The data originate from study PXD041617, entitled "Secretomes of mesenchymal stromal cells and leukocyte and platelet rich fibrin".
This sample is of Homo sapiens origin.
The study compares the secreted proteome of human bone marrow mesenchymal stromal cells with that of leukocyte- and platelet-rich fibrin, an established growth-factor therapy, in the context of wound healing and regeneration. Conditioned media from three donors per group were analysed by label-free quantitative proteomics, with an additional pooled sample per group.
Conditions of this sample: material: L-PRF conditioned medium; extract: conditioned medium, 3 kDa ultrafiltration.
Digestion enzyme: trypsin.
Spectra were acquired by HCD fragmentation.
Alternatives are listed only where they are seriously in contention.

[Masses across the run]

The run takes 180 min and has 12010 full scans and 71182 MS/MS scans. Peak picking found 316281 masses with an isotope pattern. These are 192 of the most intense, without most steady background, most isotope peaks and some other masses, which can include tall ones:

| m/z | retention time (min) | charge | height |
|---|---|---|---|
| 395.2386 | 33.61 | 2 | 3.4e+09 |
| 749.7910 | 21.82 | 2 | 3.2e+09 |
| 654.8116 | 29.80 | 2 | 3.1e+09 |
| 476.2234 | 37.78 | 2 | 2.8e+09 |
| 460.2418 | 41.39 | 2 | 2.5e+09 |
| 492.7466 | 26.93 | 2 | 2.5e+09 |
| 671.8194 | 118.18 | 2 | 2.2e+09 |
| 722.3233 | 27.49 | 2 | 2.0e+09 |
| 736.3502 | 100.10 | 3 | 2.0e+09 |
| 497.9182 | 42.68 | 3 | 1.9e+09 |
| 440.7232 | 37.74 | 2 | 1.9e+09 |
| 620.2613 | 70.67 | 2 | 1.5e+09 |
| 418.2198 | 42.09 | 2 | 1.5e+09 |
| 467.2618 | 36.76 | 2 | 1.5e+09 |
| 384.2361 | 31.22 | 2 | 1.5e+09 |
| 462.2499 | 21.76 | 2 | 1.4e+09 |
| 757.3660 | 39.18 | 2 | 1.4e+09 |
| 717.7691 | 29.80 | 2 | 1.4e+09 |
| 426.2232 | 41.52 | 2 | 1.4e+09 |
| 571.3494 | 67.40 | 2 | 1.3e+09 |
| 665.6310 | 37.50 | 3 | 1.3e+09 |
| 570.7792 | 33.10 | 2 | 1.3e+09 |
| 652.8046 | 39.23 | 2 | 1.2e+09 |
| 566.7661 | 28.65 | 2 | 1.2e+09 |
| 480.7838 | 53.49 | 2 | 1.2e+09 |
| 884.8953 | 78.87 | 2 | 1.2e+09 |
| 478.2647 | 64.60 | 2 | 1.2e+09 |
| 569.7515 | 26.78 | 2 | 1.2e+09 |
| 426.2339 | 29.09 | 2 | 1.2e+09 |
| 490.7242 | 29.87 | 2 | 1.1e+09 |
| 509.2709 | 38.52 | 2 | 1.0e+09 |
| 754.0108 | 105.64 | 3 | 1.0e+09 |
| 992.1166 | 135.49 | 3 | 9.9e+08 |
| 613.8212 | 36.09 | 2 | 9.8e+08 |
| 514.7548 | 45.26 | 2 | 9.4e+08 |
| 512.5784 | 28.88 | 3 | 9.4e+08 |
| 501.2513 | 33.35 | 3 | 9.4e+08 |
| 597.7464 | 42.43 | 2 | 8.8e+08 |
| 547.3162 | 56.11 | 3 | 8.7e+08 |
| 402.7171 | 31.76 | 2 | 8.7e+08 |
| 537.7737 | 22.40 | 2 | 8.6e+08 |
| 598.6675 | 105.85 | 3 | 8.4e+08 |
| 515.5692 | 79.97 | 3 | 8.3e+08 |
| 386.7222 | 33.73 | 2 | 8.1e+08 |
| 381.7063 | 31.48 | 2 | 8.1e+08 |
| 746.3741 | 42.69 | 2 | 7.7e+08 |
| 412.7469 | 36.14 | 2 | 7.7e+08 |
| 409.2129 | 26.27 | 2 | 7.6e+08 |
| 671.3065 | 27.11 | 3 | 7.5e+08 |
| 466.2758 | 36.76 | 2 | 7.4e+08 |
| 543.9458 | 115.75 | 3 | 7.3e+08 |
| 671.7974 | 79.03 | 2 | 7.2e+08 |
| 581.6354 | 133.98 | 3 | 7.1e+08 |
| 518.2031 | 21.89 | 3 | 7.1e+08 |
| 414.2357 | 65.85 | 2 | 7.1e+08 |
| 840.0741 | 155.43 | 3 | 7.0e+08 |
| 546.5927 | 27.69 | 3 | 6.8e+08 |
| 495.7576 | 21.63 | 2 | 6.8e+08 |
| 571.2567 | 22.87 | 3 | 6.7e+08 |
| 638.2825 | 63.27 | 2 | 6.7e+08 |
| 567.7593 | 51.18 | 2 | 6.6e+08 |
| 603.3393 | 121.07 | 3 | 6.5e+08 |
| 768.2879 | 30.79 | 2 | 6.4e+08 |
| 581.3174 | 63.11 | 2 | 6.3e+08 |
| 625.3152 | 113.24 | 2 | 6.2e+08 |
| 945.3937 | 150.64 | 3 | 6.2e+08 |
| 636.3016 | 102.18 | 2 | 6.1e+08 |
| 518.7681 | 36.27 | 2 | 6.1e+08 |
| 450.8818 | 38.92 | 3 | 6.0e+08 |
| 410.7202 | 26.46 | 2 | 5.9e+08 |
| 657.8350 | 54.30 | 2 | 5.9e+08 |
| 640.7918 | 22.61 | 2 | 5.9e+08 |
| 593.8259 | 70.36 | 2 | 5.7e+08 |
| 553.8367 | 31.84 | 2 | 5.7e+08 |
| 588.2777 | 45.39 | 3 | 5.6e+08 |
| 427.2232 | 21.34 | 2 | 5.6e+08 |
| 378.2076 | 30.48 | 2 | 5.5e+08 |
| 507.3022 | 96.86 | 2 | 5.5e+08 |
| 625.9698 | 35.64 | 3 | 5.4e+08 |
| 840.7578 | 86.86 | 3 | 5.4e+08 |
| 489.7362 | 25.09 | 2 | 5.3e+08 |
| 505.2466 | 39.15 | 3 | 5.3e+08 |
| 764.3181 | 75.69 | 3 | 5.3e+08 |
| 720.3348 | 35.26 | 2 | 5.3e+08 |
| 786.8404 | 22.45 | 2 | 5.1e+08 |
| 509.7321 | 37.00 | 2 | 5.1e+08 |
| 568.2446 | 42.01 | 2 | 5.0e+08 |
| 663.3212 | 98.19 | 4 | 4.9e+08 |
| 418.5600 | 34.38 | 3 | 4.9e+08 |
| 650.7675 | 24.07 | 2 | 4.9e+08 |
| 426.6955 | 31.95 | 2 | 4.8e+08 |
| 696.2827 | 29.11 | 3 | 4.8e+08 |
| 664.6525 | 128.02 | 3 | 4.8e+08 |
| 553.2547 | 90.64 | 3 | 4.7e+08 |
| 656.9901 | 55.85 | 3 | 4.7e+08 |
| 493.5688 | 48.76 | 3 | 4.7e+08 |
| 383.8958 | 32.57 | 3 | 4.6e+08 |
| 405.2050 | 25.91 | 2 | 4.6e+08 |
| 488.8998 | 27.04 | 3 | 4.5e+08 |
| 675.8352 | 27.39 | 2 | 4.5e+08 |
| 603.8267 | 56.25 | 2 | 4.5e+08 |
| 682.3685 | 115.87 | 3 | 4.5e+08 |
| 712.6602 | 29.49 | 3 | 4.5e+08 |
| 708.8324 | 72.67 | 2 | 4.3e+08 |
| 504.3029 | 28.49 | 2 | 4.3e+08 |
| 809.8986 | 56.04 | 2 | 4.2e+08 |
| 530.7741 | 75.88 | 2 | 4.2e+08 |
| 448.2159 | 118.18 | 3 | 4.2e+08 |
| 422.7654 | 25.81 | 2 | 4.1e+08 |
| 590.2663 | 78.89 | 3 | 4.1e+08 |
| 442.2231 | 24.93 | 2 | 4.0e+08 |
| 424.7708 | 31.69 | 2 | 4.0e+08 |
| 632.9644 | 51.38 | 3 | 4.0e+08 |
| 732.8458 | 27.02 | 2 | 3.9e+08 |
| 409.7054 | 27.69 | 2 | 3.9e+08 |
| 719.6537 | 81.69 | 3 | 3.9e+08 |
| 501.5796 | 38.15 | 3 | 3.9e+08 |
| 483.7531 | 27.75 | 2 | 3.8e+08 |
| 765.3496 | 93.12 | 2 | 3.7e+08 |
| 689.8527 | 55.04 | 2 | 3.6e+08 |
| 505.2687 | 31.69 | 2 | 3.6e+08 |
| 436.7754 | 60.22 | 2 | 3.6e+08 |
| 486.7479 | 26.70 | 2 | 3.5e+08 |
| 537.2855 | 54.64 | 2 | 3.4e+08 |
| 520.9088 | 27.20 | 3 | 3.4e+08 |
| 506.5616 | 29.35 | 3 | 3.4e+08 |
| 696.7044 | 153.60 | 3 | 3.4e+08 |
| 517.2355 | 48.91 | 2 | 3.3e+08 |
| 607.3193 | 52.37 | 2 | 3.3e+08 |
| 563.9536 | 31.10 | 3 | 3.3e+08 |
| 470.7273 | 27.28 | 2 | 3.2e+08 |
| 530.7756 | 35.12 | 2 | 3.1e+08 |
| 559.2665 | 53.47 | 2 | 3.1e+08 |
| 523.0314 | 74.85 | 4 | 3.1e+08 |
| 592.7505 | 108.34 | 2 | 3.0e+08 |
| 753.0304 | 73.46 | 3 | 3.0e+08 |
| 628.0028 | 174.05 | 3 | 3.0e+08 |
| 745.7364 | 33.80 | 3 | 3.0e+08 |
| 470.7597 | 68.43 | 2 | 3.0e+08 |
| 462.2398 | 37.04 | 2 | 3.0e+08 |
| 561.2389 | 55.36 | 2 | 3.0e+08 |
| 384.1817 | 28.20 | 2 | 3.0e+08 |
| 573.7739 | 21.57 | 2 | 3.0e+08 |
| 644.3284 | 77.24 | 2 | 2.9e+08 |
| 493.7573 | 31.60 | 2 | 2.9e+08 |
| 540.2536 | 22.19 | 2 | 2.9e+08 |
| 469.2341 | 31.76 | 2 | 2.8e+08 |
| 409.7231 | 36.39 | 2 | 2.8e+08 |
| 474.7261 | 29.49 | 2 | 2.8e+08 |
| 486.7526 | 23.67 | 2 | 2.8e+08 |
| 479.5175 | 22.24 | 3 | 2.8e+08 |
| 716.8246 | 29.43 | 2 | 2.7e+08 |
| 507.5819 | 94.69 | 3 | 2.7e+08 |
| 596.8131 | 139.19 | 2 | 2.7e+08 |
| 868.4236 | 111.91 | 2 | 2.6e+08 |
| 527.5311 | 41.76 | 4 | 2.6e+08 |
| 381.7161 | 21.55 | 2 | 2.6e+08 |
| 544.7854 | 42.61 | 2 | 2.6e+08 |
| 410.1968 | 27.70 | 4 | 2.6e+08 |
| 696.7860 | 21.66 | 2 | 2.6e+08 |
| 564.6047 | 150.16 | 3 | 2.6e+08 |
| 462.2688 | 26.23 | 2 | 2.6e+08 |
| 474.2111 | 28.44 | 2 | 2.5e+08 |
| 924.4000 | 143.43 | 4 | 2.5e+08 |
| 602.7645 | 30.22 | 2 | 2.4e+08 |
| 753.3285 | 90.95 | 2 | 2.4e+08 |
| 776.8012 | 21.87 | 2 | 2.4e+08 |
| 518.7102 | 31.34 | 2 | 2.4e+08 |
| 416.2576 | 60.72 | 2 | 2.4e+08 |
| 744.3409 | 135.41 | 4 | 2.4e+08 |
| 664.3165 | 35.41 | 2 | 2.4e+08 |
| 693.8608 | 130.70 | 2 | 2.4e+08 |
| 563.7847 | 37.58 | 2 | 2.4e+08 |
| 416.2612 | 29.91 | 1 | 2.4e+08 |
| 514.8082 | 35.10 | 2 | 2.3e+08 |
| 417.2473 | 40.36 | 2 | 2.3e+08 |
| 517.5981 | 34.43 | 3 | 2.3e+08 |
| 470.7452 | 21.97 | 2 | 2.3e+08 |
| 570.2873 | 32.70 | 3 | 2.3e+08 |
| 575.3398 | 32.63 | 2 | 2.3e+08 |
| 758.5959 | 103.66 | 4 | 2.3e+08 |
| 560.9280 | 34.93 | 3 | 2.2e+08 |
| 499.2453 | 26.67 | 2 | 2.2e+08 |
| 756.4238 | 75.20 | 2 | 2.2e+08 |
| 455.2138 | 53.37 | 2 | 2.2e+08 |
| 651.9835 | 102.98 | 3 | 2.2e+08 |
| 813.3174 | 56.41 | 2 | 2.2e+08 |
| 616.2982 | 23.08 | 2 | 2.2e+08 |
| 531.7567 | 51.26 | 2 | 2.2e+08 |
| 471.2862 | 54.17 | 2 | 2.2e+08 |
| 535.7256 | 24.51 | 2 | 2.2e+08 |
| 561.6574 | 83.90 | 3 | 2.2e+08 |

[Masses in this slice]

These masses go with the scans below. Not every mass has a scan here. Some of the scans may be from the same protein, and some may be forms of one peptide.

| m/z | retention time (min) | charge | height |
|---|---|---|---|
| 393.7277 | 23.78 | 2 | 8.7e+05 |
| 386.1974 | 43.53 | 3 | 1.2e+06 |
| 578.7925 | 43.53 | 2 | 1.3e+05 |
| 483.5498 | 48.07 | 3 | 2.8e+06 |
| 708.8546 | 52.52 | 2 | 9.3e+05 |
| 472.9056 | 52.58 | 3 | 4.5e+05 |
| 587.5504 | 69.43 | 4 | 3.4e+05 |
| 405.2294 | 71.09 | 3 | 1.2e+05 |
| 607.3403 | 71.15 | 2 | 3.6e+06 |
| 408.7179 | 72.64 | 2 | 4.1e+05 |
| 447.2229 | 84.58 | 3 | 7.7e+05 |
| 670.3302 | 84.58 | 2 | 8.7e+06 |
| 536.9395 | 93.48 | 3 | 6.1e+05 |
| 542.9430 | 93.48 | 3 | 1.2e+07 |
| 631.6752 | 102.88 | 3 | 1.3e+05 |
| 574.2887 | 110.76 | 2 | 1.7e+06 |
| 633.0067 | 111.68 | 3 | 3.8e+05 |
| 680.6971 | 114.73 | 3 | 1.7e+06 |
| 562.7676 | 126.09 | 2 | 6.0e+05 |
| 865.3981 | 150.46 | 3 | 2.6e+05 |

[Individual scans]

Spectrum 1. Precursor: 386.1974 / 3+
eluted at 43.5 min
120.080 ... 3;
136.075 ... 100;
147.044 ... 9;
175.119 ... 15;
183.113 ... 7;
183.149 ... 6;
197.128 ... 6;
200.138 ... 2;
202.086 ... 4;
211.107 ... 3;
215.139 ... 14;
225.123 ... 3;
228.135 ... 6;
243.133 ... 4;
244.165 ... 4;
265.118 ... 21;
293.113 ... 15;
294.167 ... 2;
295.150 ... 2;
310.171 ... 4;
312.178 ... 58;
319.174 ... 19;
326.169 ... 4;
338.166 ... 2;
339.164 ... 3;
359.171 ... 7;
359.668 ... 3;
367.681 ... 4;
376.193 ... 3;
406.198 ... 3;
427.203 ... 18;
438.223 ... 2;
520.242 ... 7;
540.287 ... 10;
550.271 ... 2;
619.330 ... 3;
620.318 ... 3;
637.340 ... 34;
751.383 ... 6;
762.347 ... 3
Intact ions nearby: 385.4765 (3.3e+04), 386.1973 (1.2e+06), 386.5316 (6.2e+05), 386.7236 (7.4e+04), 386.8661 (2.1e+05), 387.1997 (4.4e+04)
Top hit: YELNPLDHR (confident, 99%)
From: Complement C4-B (C4B, P0C0L5) (or a close relative)
Annotation: y1 +R = 175.119, y2 +H = 312.178, y3 +D = 427.203, y4 +L = 540.287, y5 +P = 637.340, y5^2 = 319.174, y6 +N = 751.383, y6^2 = 376.193, b2 +YE = 293.113, b3 +L = 406.198, b4 +N = 520.242, y2-H2O = 294.167, y2-NH3 = 295.150, y5-H2O = 619.330, y5-NH3 = 620.318, y5-H2O^2 = 310.171, y6-NH3^2 = 367.681, a2 = 265.118, int(LN-CO) = 200.138, int(EL-CO) = 215.139, int(EL-H2O) = 225.123, int(LN) = 228.135, int(EL) = 243.133, int(PLD) = 326.169, imm. Y = 136.075

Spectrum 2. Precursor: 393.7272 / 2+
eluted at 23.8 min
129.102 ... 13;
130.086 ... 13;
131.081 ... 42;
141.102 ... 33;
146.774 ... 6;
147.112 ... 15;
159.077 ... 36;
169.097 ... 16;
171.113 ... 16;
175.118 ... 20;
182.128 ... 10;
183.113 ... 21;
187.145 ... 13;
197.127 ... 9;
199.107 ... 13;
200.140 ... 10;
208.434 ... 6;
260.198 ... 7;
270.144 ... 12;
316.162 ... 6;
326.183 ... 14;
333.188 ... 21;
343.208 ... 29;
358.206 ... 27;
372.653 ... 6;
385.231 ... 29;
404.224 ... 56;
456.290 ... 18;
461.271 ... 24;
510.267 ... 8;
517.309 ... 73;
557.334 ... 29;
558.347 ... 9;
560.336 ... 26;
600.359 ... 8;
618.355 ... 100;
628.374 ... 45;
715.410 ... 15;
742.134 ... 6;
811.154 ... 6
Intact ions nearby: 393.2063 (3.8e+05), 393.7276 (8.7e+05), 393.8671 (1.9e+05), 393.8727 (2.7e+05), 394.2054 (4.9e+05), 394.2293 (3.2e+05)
Top hit: APTLAASR (confident, 99%)
From: Complement C4-B (C4B, P0C0L5) (or a close relative)
Annotation: y1 +R = 175.118, y3 +AS = 333.188, y4 +A = 404.224, y5 +L = 517.309, y6 +T = 618.355, y7 +P = 715.410, y7^2 = 358.206, b2 +AP = 169.097, b3 +T = 270.144, y3-NH3 = 316.162, a2 = 141.102, int(AS-CO) = 131.081, int(AS) = 159.077, int(PT-CO) = 171.113, int(PT) = 199.107

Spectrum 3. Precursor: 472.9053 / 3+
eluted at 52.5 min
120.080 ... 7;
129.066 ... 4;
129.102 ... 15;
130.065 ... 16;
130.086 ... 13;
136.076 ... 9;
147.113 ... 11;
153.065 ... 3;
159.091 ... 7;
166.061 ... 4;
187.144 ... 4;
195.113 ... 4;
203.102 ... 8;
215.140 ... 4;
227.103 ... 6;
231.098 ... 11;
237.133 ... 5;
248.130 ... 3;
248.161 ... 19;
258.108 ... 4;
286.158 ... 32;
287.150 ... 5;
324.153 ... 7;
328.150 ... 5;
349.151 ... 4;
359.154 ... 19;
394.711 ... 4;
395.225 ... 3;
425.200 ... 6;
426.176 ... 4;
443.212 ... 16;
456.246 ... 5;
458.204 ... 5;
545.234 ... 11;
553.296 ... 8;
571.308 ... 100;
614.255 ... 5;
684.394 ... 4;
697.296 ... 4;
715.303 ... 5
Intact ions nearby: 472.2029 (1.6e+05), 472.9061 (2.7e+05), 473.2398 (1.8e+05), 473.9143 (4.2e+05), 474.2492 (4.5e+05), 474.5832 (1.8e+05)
Top hit: TEQWSTLPPETK (confident, 99%)
From: Complement C4-B (C4B, P0C0L5) (or a close relative)
Annotation: y1 +K = 147.113, y2 +T = 248.161, y5 +PPE = 571.308, y5^2 = 286.158, y6 +L = 684.394, b2 +TE = 231.098, b3 +Q = 359.154, b4 +W = 545.234, y1-H2O = 129.102, y1-NH3 = 130.086, y4-H2O = 456.246, y5-H2O = 553.296, b5-H2O = 614.255, b6-H2O = 715.303, a2 = 203.102, int(TL-CO) = 187.144, int(PP) = 195.113, int(TL) = 215.140, int(PE) = 227.103, int(EQ) = 258.108, int(PPE) = 324.153, int(PET) = 328.150, int(PPET) = 425.200, imm. W = 159.091

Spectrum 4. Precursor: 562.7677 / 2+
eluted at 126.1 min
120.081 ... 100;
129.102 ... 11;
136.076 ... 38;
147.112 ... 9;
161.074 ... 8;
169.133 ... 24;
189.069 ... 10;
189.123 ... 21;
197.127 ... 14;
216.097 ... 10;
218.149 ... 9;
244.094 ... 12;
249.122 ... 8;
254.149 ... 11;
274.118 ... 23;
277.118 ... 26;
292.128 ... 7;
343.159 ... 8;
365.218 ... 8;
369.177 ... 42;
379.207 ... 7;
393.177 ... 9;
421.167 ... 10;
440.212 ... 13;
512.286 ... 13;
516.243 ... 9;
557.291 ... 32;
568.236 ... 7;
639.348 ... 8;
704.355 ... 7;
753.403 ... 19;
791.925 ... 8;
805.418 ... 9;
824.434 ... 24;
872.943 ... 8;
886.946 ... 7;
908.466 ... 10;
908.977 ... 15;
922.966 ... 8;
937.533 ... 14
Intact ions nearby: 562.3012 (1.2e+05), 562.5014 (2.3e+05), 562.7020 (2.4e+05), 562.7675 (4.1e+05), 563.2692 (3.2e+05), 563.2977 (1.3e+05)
Top hit: GSFEFPVGDAV (likely, 75%)
From: Complement C4-B (C4B, P0C0L5) (or a close relative), if the peptide is right
Annotation: y2 +AV = 189.123, y6 = 557.291, y7 +F = 704.355, b3 +GSF = 292.128, b4 +E = 421.167, b5 +F = 568.236, y4-H2O = 343.159, b3-H2O = 274.118, a4 = 393.177, int(PVG) = 254.149, int(PVGD) = 369.177, int(PVGDA) = 440.212, imm. F = 120.081

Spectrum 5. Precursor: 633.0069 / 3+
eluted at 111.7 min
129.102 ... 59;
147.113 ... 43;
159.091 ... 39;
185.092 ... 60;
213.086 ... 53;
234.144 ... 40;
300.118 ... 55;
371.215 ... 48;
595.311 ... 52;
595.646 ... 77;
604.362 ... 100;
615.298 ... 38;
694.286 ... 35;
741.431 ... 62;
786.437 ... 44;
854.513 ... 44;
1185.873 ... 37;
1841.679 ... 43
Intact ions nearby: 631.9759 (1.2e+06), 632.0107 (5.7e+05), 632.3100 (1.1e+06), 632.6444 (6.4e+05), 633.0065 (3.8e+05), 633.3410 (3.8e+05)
Top hit: LPDSLTTWEIHGLSLSK (probable, 90%)
From: Complement C4-B (C4B, P0C0L5) (or a close relative)
Annotation: y1 +K = 147.113, y2 +S = 234.144, y6 = 604.362, y7 +H = 741.431, y7^2 = 371.215, y8 +I = 854.513, y14^2 = 786.437, y16^3 +PD = 595.311, y1-H2O = 129.102, int(PD-CO) = 185.092, int(PD) = 213.086, int(PDS) = 300.118, int(PDSLTT) = 615.298, imm. W = 159.091, y16^3 M+1 = 595.646

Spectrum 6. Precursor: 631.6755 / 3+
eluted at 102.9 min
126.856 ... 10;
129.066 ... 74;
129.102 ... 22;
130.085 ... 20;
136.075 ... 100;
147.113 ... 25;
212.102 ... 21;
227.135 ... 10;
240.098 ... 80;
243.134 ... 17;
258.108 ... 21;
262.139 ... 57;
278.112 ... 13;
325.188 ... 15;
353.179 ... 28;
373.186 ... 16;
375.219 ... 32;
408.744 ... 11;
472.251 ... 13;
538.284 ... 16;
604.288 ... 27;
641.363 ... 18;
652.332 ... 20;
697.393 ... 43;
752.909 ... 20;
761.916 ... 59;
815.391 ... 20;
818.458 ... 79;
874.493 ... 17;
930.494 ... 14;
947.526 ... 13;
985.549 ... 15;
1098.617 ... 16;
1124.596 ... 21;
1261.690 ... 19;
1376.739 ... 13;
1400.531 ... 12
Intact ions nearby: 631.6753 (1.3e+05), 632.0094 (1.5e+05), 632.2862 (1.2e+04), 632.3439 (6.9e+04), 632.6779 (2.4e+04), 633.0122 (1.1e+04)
Top hit: EQLELRPVLYNYLDK (confident, 99%)
From: Complement C4-B (C4B, P0C0L5) (or a close relative)
Annotation: y1 +K = 147.113, y2 +D = 262.139, y3 +L = 375.219, y4 +Y = 538.284, y5 +N = 652.332, y6 +Y = 815.391, y9 +PVL = 1124.596, y11^2 +LR = 697.393, y12^2 +E = 761.916, y13^2 +L = 818.458, b2 +EQ = 258.108, y1-H2O = 129.102, y1-NH3 = 130.085, y12-H2O^2 = 752.909, b2-H2O = 240.098, b3-H2O = 353.179, b8-H2O = 947.526, int(LE) = 243.134, int(YN) = 278.112, imm. Y = 136.075

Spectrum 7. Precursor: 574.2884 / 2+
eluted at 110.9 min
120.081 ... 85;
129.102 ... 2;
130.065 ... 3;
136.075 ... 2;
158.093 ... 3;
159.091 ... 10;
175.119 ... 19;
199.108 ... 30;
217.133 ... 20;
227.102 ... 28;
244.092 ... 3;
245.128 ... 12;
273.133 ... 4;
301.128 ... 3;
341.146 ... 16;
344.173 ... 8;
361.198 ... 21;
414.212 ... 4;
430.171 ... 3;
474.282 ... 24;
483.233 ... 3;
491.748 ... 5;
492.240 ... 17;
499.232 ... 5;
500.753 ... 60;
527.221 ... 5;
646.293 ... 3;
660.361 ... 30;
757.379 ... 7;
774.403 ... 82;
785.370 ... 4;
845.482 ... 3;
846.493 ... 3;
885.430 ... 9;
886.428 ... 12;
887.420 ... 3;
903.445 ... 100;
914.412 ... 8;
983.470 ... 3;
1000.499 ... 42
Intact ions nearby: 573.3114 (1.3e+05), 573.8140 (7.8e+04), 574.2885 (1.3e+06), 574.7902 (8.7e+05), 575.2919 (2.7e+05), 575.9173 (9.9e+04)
Top hit: FPENWLWR (confident, 99%)
From: Complement C4-B (C4B, P0C0L5) (or a close relative)
Annotation: y1 +R = 175.119, y2 +W = 361.198, y3 +L = 474.282, y4 +W = 660.361, y5 +N = 774.403, y6 +E = 903.445, y7 +P = 1000.499, y7^2 = 500.753, b2 +FP = 245.128, y1-NH3 = 158.093, y2-NH3 = 344.173, y5-NH3 = 757.379, y6-H2O = 885.430, y7-NH3 = 983.470, y7-H2O^2 = 491.748, y7-NH3^2 = 492.240, a2 = 217.133, int(PE-CO) = 199.108, int(PE) = 227.102, int(EN) = 244.092, int(NW-CO) = 273.133, int(NW) = 301.128, int(PEN) = 341.146, int(NWL) = 414.212, int(ENW) = 430.171, int(PENW) = 527.221, imm. F = 120.081, imm. W = 159.091

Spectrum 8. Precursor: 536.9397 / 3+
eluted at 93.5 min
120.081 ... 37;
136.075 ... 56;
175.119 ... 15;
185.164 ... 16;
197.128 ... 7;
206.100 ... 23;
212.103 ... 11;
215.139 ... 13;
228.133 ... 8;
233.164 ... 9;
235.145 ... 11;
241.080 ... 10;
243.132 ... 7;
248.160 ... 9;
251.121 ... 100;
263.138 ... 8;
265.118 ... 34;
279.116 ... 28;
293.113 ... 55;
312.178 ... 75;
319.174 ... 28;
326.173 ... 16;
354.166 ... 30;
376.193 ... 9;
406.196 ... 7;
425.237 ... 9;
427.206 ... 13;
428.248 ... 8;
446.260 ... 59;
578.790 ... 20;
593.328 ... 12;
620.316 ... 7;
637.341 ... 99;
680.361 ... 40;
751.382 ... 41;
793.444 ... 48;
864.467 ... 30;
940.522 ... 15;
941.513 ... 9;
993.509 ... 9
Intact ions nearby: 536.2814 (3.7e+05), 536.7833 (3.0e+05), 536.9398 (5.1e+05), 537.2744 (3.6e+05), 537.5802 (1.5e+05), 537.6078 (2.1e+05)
Relative to scan 1, this peptide measures about 452.23 Da heavier. Shared peaks include that scan's y1, y2, y3, y5, y5^2, y6 and y6^2.
Top hit: (-18.01)-EELVYELNPLDHR (likely, 70%)
From: Complement C4-B (C4B, P0C0L5) (or a close relative), if the peptide is right
Annotation: y1 +R = 175.119, y2 +H = 312.178, y3 +D = 427.206, y5 +PL = 637.341, y5^2 = 319.174, y6 +N = 751.382, y6^2 = 376.193, y7 +L = 864.467, y8 +E = 993.509, y9^2 +Y = 578.790, b2 +(-18.01)-EE = 241.080, b3 +L = 354.166, y5-NH3 = 620.316, a3 = 326.173, int(NP) = 212.103, int(EL-CO) = 215.139, int(LN) = 228.133, int(VY-CO) = 235.145, int(EL) = 243.132, int(VY) = 263.138, int(YE-CO) = 265.118, int(YE) = 293.113, int(YEL) = 406.196, imm. Y = 136.075

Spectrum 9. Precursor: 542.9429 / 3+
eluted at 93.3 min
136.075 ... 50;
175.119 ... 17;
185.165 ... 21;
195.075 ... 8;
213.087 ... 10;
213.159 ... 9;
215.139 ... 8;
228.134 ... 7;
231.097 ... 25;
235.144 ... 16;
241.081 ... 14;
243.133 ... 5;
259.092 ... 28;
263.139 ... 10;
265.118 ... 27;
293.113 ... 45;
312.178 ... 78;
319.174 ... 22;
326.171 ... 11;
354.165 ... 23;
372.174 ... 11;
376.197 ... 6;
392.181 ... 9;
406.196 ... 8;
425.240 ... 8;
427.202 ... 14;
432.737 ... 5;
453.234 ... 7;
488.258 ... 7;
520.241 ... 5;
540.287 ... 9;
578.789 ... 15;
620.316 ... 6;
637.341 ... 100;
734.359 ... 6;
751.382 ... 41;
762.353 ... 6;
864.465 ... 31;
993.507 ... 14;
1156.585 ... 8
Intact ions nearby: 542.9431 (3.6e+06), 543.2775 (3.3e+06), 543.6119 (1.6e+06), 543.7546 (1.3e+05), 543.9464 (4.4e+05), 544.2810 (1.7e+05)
Against scan 1, this peptide measures about 470.24 Da heavier. Shared peaks include that scan's y1, y2, y3, y4, y5, y5^2, y6 and y6^2.
Top hit: EELVYELNPLDHR (confident, 99%)
From: Complement C4-B (C4B, P0C0L5) (or a close relative)
Annotation: y1 +R = 175.119, y2 +H = 312.178, y3 +D = 427.202, y4 +L = 540.287, y5 +P = 637.341, y5^2 = 319.174, y6 +N = 751.382, y6^2 = 376.197, y7 +L = 864.465, y7^2 = 432.737, y8 +E = 993.507, y9^2 +Y = 578.789, b2 +EE = 259.092, b3 +L = 372.174, y5-NH3 = 620.316, y6-NH3 = 734.359, y8-H2O^2 = 488.258, b2-H2O = 241.081, b3-H2O = 354.165, b4-H2O = 453.234, a2 = 231.097, int(LV-CO) = 185.165, int(LV) = 213.159, int(EL-CO) = 215.139, int(LN) = 228.134, int(VY-CO) = 235.144, int(EL) = 243.133, int(VY) = 263.139, int(YE-CO) = 265.118, int(YE) = 293.113, int(PLD) = 326.171, int(VYE) = 392.181, int(YEL) = 406.196, int(YELN) = 520.241, imm. Y = 136.075

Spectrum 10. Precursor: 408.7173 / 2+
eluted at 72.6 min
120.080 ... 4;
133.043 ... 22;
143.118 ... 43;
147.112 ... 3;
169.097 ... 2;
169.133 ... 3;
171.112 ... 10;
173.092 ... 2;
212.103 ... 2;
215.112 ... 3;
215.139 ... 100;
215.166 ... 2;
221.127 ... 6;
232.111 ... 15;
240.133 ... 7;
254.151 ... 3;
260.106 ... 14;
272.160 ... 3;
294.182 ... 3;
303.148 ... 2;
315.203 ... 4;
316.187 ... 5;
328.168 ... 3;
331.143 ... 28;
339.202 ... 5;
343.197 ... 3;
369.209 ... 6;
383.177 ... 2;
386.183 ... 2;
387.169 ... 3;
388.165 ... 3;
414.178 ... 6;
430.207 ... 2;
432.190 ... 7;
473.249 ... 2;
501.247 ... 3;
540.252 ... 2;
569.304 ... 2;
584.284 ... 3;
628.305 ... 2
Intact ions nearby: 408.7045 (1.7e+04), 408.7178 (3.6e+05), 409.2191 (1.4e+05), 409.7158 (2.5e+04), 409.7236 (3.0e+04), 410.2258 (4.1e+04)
Top hit: GLC(+57.02)VATPV (confident, 98%)
From: Complement C4-B (C4B, P0C0L5) (or a close relative)
Annotation: y2 +PV = 215.139, y3 +T = 316.187, b2 +GL = 171.112, b3 +C(+57.02) = 331.143, b4 +V = 430.207, b5 +A = 501.247, y4-H2O = 369.209, y6-H2O = 628.305, b6-H2O = 584.284, a2 = 143.118, a3 = 303.148, a5 = 473.249, int(AT) = 173.092, int(C(+57.02)V-CO) = 232.111, int(VAT-H2O) = 254.151, int(C(+57.02)V) = 260.106, int(VAT) = 272.160, int(C(+57.02)VAT) = 432.190, imm. C(cam) = 133.043

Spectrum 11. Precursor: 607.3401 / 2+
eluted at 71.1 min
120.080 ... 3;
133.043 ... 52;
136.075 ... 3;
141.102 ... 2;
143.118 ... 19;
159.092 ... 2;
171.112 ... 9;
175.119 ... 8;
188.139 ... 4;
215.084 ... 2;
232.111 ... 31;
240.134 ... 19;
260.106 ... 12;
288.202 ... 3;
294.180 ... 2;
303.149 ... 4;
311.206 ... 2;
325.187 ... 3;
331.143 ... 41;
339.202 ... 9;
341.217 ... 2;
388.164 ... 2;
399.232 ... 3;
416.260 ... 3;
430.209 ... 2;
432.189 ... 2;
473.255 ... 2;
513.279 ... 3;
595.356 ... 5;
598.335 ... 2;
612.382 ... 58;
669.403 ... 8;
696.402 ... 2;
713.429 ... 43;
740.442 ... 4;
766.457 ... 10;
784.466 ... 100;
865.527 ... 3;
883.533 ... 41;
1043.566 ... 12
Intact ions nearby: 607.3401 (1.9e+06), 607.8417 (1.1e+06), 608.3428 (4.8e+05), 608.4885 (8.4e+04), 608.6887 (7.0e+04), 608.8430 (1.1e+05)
Relative to scan 10, this peptide measures about 397.25 Da heavier. The peaks in common include that scan's b2, b3 and b4. Shifted by that mass: that scan's y2 to 612.382 (y5 here), y3 to 713.429 (y6 here).
Top hit: GLC(+57.02)VATPVQLR (confident, 99%)
From: Complement C4-B (C4B, P0C0L5) (or a close relative)
Annotation: y1 +R = 175.119, y2 +L = 288.202, y3 +Q = 416.260, y5 +PV = 612.382, y6 +T = 713.429, y7 +A = 784.466, y8 +V = 883.533, y9 +C(+57.02) = 1043.566, b2 +GL = 171.112, b3 +C(+57.02) = 331.143, b4 +V = 430.209, y3-NH3 = 399.232, y5-NH3 = 595.356, y6-NH3 = 696.402, y7-H2O = 766.457, y8-H2O = 865.527, y9-H2O^2 = 513.279, a2 = 143.118, a3 = 303.149, precursor-H2O^2 = 598.335, int(C(+57.02)V-CO) = 232.111, int(C(+57.02)V) = 260.106, int(PVQ) = 325.187, int(VQL) = 341.217, int(C(+57.02)VAT) = 432.189, imm. C(cam) = 133.043

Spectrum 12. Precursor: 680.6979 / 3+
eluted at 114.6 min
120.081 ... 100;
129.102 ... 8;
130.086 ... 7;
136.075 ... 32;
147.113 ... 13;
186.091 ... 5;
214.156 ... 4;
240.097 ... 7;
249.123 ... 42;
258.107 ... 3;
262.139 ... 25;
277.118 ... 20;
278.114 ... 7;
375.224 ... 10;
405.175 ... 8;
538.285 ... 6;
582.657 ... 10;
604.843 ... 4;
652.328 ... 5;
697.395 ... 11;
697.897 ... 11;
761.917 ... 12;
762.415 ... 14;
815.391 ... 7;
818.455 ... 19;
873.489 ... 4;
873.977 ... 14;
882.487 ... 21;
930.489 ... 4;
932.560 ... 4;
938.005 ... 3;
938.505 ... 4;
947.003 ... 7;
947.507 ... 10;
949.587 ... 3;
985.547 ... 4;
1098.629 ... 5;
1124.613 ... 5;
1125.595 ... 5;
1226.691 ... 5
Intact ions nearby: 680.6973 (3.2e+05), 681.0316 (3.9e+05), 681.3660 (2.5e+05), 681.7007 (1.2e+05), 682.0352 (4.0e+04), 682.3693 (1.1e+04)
Compared with scan 6, the neutral mass is about 147.07 Da heavier. Shared peaks include scan 6's y2, y3, y4, y5, y6, y11^2, y12^2 and y13^2. Moved by the same mass: scan 6's b2 to 405.175 (b3 here).
Top hit: FEQLELRPVLYNYLDK (confident, 99%)
From: Complement C4-B (C4B, P0C0L5) (or a close relative)
Annotation: y1 +K = 147.113, y2 +D = 262.139, y3 +L = 375.224, y4 +Y = 538.285, y5 +N = 652.328, y6 +Y = 815.391, y11^2 = 697.395, y12^2 +E = 761.917, y13^2 +L = 818.455, y14^2 +Q = 882.487, y15^2 +E = 947.003, b2 +FE = 277.118, b3 +Q = 405.175, y1-H2O = 129.102, y1-NH3 = 130.086, y14-H2O^2 = 873.489, y14-NH3^2 = 873.977, y15-H2O^2 = 938.005, y15-NH3^2 = 938.505, b10-NH3^2 = 604.843, a2 = 249.123, int(EQ-H2O) = 240.097, int(EQ) = 258.107, int(YN) = 278.114, imm. F = 120.081, imm. Y = 136.075, y11^2 M+1 = 697.897, y12^2 M+1 = 762.415, y15^2 M+1 = 947.507

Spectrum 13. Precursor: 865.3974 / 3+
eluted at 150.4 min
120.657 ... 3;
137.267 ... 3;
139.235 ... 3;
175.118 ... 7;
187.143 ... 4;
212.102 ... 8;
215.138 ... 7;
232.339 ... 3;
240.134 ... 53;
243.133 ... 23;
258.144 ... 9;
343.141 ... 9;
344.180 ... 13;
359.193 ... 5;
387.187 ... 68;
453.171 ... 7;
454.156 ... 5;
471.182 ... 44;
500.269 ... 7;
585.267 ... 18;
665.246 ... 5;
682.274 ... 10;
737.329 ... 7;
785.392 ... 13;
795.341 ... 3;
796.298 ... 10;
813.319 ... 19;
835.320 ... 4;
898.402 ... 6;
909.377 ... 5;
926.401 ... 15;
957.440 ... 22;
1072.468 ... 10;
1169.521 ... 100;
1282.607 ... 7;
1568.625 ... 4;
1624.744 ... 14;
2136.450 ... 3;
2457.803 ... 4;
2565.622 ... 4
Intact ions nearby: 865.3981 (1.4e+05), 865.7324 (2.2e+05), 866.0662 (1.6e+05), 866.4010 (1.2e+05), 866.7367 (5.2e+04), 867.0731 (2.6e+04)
Top hit: (+43.01)-TLEIPGNSDPNMIPDGDFNSYVR (possible, 40%)
From: Complement C4-B (C4B, P0C0L5) (or a close relative), if the peptide is right
Annotation: y1 +R = 175.118, y6 = 785.392, y8 +GD = 957.440, y9 +D = 1072.468, y10 +P = 1169.521, y10^2 = 585.267, y11 +I = 1282.607, y14 +PNM = 1624.744, b2 +(+43.01)-TL = 258.144, b3 +E = 387.187, b4 +I = 500.269, b2-H2O = 240.134, a3 = 359.193, int(PN) = 212.102, int(LE-CO) = 215.138, int(LE) = 243.133, int(PNM) = 343.141, int(PGNSD) = 471.182

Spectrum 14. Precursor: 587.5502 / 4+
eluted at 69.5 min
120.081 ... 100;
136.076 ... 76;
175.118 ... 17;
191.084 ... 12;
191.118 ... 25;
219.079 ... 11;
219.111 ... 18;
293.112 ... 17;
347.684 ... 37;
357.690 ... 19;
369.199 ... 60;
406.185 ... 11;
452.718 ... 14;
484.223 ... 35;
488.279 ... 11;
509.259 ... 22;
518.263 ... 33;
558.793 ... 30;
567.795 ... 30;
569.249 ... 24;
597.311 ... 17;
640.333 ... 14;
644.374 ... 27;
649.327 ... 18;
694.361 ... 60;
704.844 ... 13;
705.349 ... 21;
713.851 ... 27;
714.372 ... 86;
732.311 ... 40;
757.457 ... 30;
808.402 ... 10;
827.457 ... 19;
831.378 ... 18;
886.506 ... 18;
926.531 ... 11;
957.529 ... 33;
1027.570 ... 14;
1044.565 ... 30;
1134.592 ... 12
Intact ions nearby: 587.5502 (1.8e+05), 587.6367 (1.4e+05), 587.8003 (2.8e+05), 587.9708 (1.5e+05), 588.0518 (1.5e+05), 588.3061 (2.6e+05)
Top hit: EGAIHREELVYELNPLDH(+57.02)R (likely, 75%)
From: Complement C4-B (C4B, P0C0L5) (or a close relative), if the peptide is right
Annotation: y1 +R = 175.118, y2 +H(+57.02) = 369.199, y3 +D = 484.223, y4 +L = 597.311, y5 +P = 694.361, y5^2 = 347.684, y6 +N = 808.402, b9^2 = 518.263, b10 +V = 1134.592, b10^2 = 567.795, b11^2 +Y = 649.327, b12^2 +E = 713.851, b8-H2O^2 = 452.718, b9-H2O^2 = 509.259, b10-H2O^2 = 558.793, b11-H2O^2 = 640.333, b12-H2O^2 = 704.844, int(YE) = 293.112, imm. Y = 136.076, b12-H2O^2 M+1 = 705.349

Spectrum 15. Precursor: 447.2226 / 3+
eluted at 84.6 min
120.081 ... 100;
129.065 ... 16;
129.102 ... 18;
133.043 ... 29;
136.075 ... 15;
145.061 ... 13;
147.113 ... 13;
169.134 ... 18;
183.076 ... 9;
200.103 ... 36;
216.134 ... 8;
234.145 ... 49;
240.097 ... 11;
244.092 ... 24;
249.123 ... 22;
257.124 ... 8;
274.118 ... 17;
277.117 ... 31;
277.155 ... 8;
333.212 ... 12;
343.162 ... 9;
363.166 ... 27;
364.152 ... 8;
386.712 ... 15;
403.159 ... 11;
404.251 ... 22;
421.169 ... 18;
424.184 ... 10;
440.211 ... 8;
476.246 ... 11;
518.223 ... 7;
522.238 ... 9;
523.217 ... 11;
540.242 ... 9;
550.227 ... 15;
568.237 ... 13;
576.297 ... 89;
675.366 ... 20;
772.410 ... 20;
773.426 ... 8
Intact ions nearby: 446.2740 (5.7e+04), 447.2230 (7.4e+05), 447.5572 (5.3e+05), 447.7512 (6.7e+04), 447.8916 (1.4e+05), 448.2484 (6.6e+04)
Top hit: GSFEFPVGDAVSK (confident, 99%)
From: Complement C4-B (C4B, P0C0L5) (or a close relative)
Annotation: y1 +K = 147.113, y2 +S = 234.145, y3 +V = 333.212, y4 +A = 404.251, y6 +GD = 576.297, y7 +V = 675.366, y8 +P = 772.410, y8^2 = 386.712, b2 +GS = 145.061, b4 +FE = 421.169, b5 +F = 568.237, y1-H2O = 129.102, y2-H2O = 216.134, b3-H2O = 274.118, b4-H2O = 403.159, b5-H2O = 550.227, a5 = 540.242, int(GDA) = 244.092, int(FE-CO) = 249.123, int(FE) = 277.117, int(VGDA) = 343.162, int(SFE) = 364.152, int(FEF) = 424.184, int(PVGDA) = 440.211, imm. F = 120.081

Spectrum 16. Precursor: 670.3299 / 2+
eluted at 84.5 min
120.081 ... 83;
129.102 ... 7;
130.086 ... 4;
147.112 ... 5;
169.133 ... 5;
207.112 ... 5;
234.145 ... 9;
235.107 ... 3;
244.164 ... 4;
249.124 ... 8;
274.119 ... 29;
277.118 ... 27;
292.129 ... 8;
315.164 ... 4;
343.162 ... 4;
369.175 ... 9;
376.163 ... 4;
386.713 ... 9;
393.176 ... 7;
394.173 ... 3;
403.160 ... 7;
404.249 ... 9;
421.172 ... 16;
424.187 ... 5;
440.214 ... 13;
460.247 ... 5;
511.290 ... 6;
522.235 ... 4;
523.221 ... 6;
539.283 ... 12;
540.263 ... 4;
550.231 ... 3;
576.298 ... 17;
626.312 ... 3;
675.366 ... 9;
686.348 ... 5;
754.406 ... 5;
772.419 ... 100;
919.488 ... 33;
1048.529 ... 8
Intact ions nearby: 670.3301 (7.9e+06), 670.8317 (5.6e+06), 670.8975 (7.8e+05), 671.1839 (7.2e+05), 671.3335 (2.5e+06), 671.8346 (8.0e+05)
Same neutral mass as scan 15, at another charge and at about the same time. Shared peaks include scan 15's b4, y1, y2, y4, y6, y7, y8 and y8^2.
Top hit: GSFEFPVGDAVSK (confident, 99%)
From: Complement C4-B (C4B, P0C0L5) (or a close relative)
Annotation: y1 +K = 147.112, y2 +S = 234.145, y4 +AV = 404.249, y6 +GD = 576.298, y7 +V = 675.366, y8 +P = 772.419, y8^2 = 386.713, y9 +F = 919.488, y9^2 = 460.247, y10 +E = 1048.529, b3 +GSF = 292.129, b4 +E = 421.172, y1-H2O = 129.102, y1-NH3 = 130.086, y8-H2O = 754.406, b3-H2O = 274.119, b4-H2O = 403.160, b5-H2O = 550.231, a4 = 393.176, int(SF-CO) = 207.112, int(SF) = 235.107, int(FE-CO) = 249.124, int(FE) = 277.118, int(VGDA) = 343.162, int(PVGD) = 369.175, int(FEF) = 424.187, int(PVGDA) = 440.214, int(PVGDAV) = 539.283, imm. F = 120.081

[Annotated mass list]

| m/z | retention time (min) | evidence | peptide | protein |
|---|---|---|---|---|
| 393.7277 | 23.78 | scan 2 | APTLAASR | C4B (or a close relative) |
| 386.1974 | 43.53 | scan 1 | YELNPLDHR | C4B (or a close relative) |
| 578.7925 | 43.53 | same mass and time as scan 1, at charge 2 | YELNPLDHR | C4B (or a close relative) |
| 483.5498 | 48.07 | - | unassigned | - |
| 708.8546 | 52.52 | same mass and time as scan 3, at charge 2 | TEQWSTLPPETK | C4B (or a close relative) |
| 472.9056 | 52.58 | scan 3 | TEQWSTLPPETK | C4B (or a close relative) |
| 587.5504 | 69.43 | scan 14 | EGAIHREELVYELNPLDH(+57.02)R (uncertain) | C4B (or a close relative), if the peptide is right |
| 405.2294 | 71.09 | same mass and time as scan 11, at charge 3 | GLC(+57.02)VATPVQLR | C4B (or a close relative) |
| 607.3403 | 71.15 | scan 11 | GLC(+57.02)VATPVQLR | C4B (or a close relative) |
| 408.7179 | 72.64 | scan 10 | GLC(+57.02)VATPV | C4B (or a close relative) |
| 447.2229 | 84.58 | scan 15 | GSFEFPVGDAVSK | C4B (or a close relative) |
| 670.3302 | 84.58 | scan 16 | GSFEFPVGDAVSK | C4B (or a close relative) |
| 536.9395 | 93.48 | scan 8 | (-18.01)-EELVYELNPLDHR (uncertain) | C4B (or a close relative), if the peptide is right |
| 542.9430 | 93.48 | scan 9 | EELVYELNPLDHR | C4B (or a close relative) |
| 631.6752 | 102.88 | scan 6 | EQLELRPVLYNYLDK | C4B (or a close relative) |
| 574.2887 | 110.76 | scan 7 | FPENWLWR | C4B (or a close relative) |
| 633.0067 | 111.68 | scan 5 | LPDSLTTWEIHGLSLSK | C4B (or a close relative) |
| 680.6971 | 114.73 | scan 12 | FEQLELRPVLYNYLDK | C4B (or a close relative) |
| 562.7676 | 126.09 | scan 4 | GSFEFPVGDAV (uncertain) | C4B (or a close relative), if the peptide is right |
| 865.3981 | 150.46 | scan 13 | (+43.01)-TLEIPGNSDPNMIPDGDFNSYVR (only a guess) | C4B (or a close relative), if the peptide is right |

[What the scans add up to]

- Scans 1, 2, 3, 5, 6, 7, 9, 10, 11, 12, 15 and 16: 11 peptides of Complement C4-B (C4B, P0C0L5). These scans cover residues 778-785, 799-815, 818-828, 846-861, 917-929, 942-954, 1019-1026 and 1031-1042 of its 1744 residues. Each could also come from a close relative. Scans 4, 8, 13 and 14 may belong here too.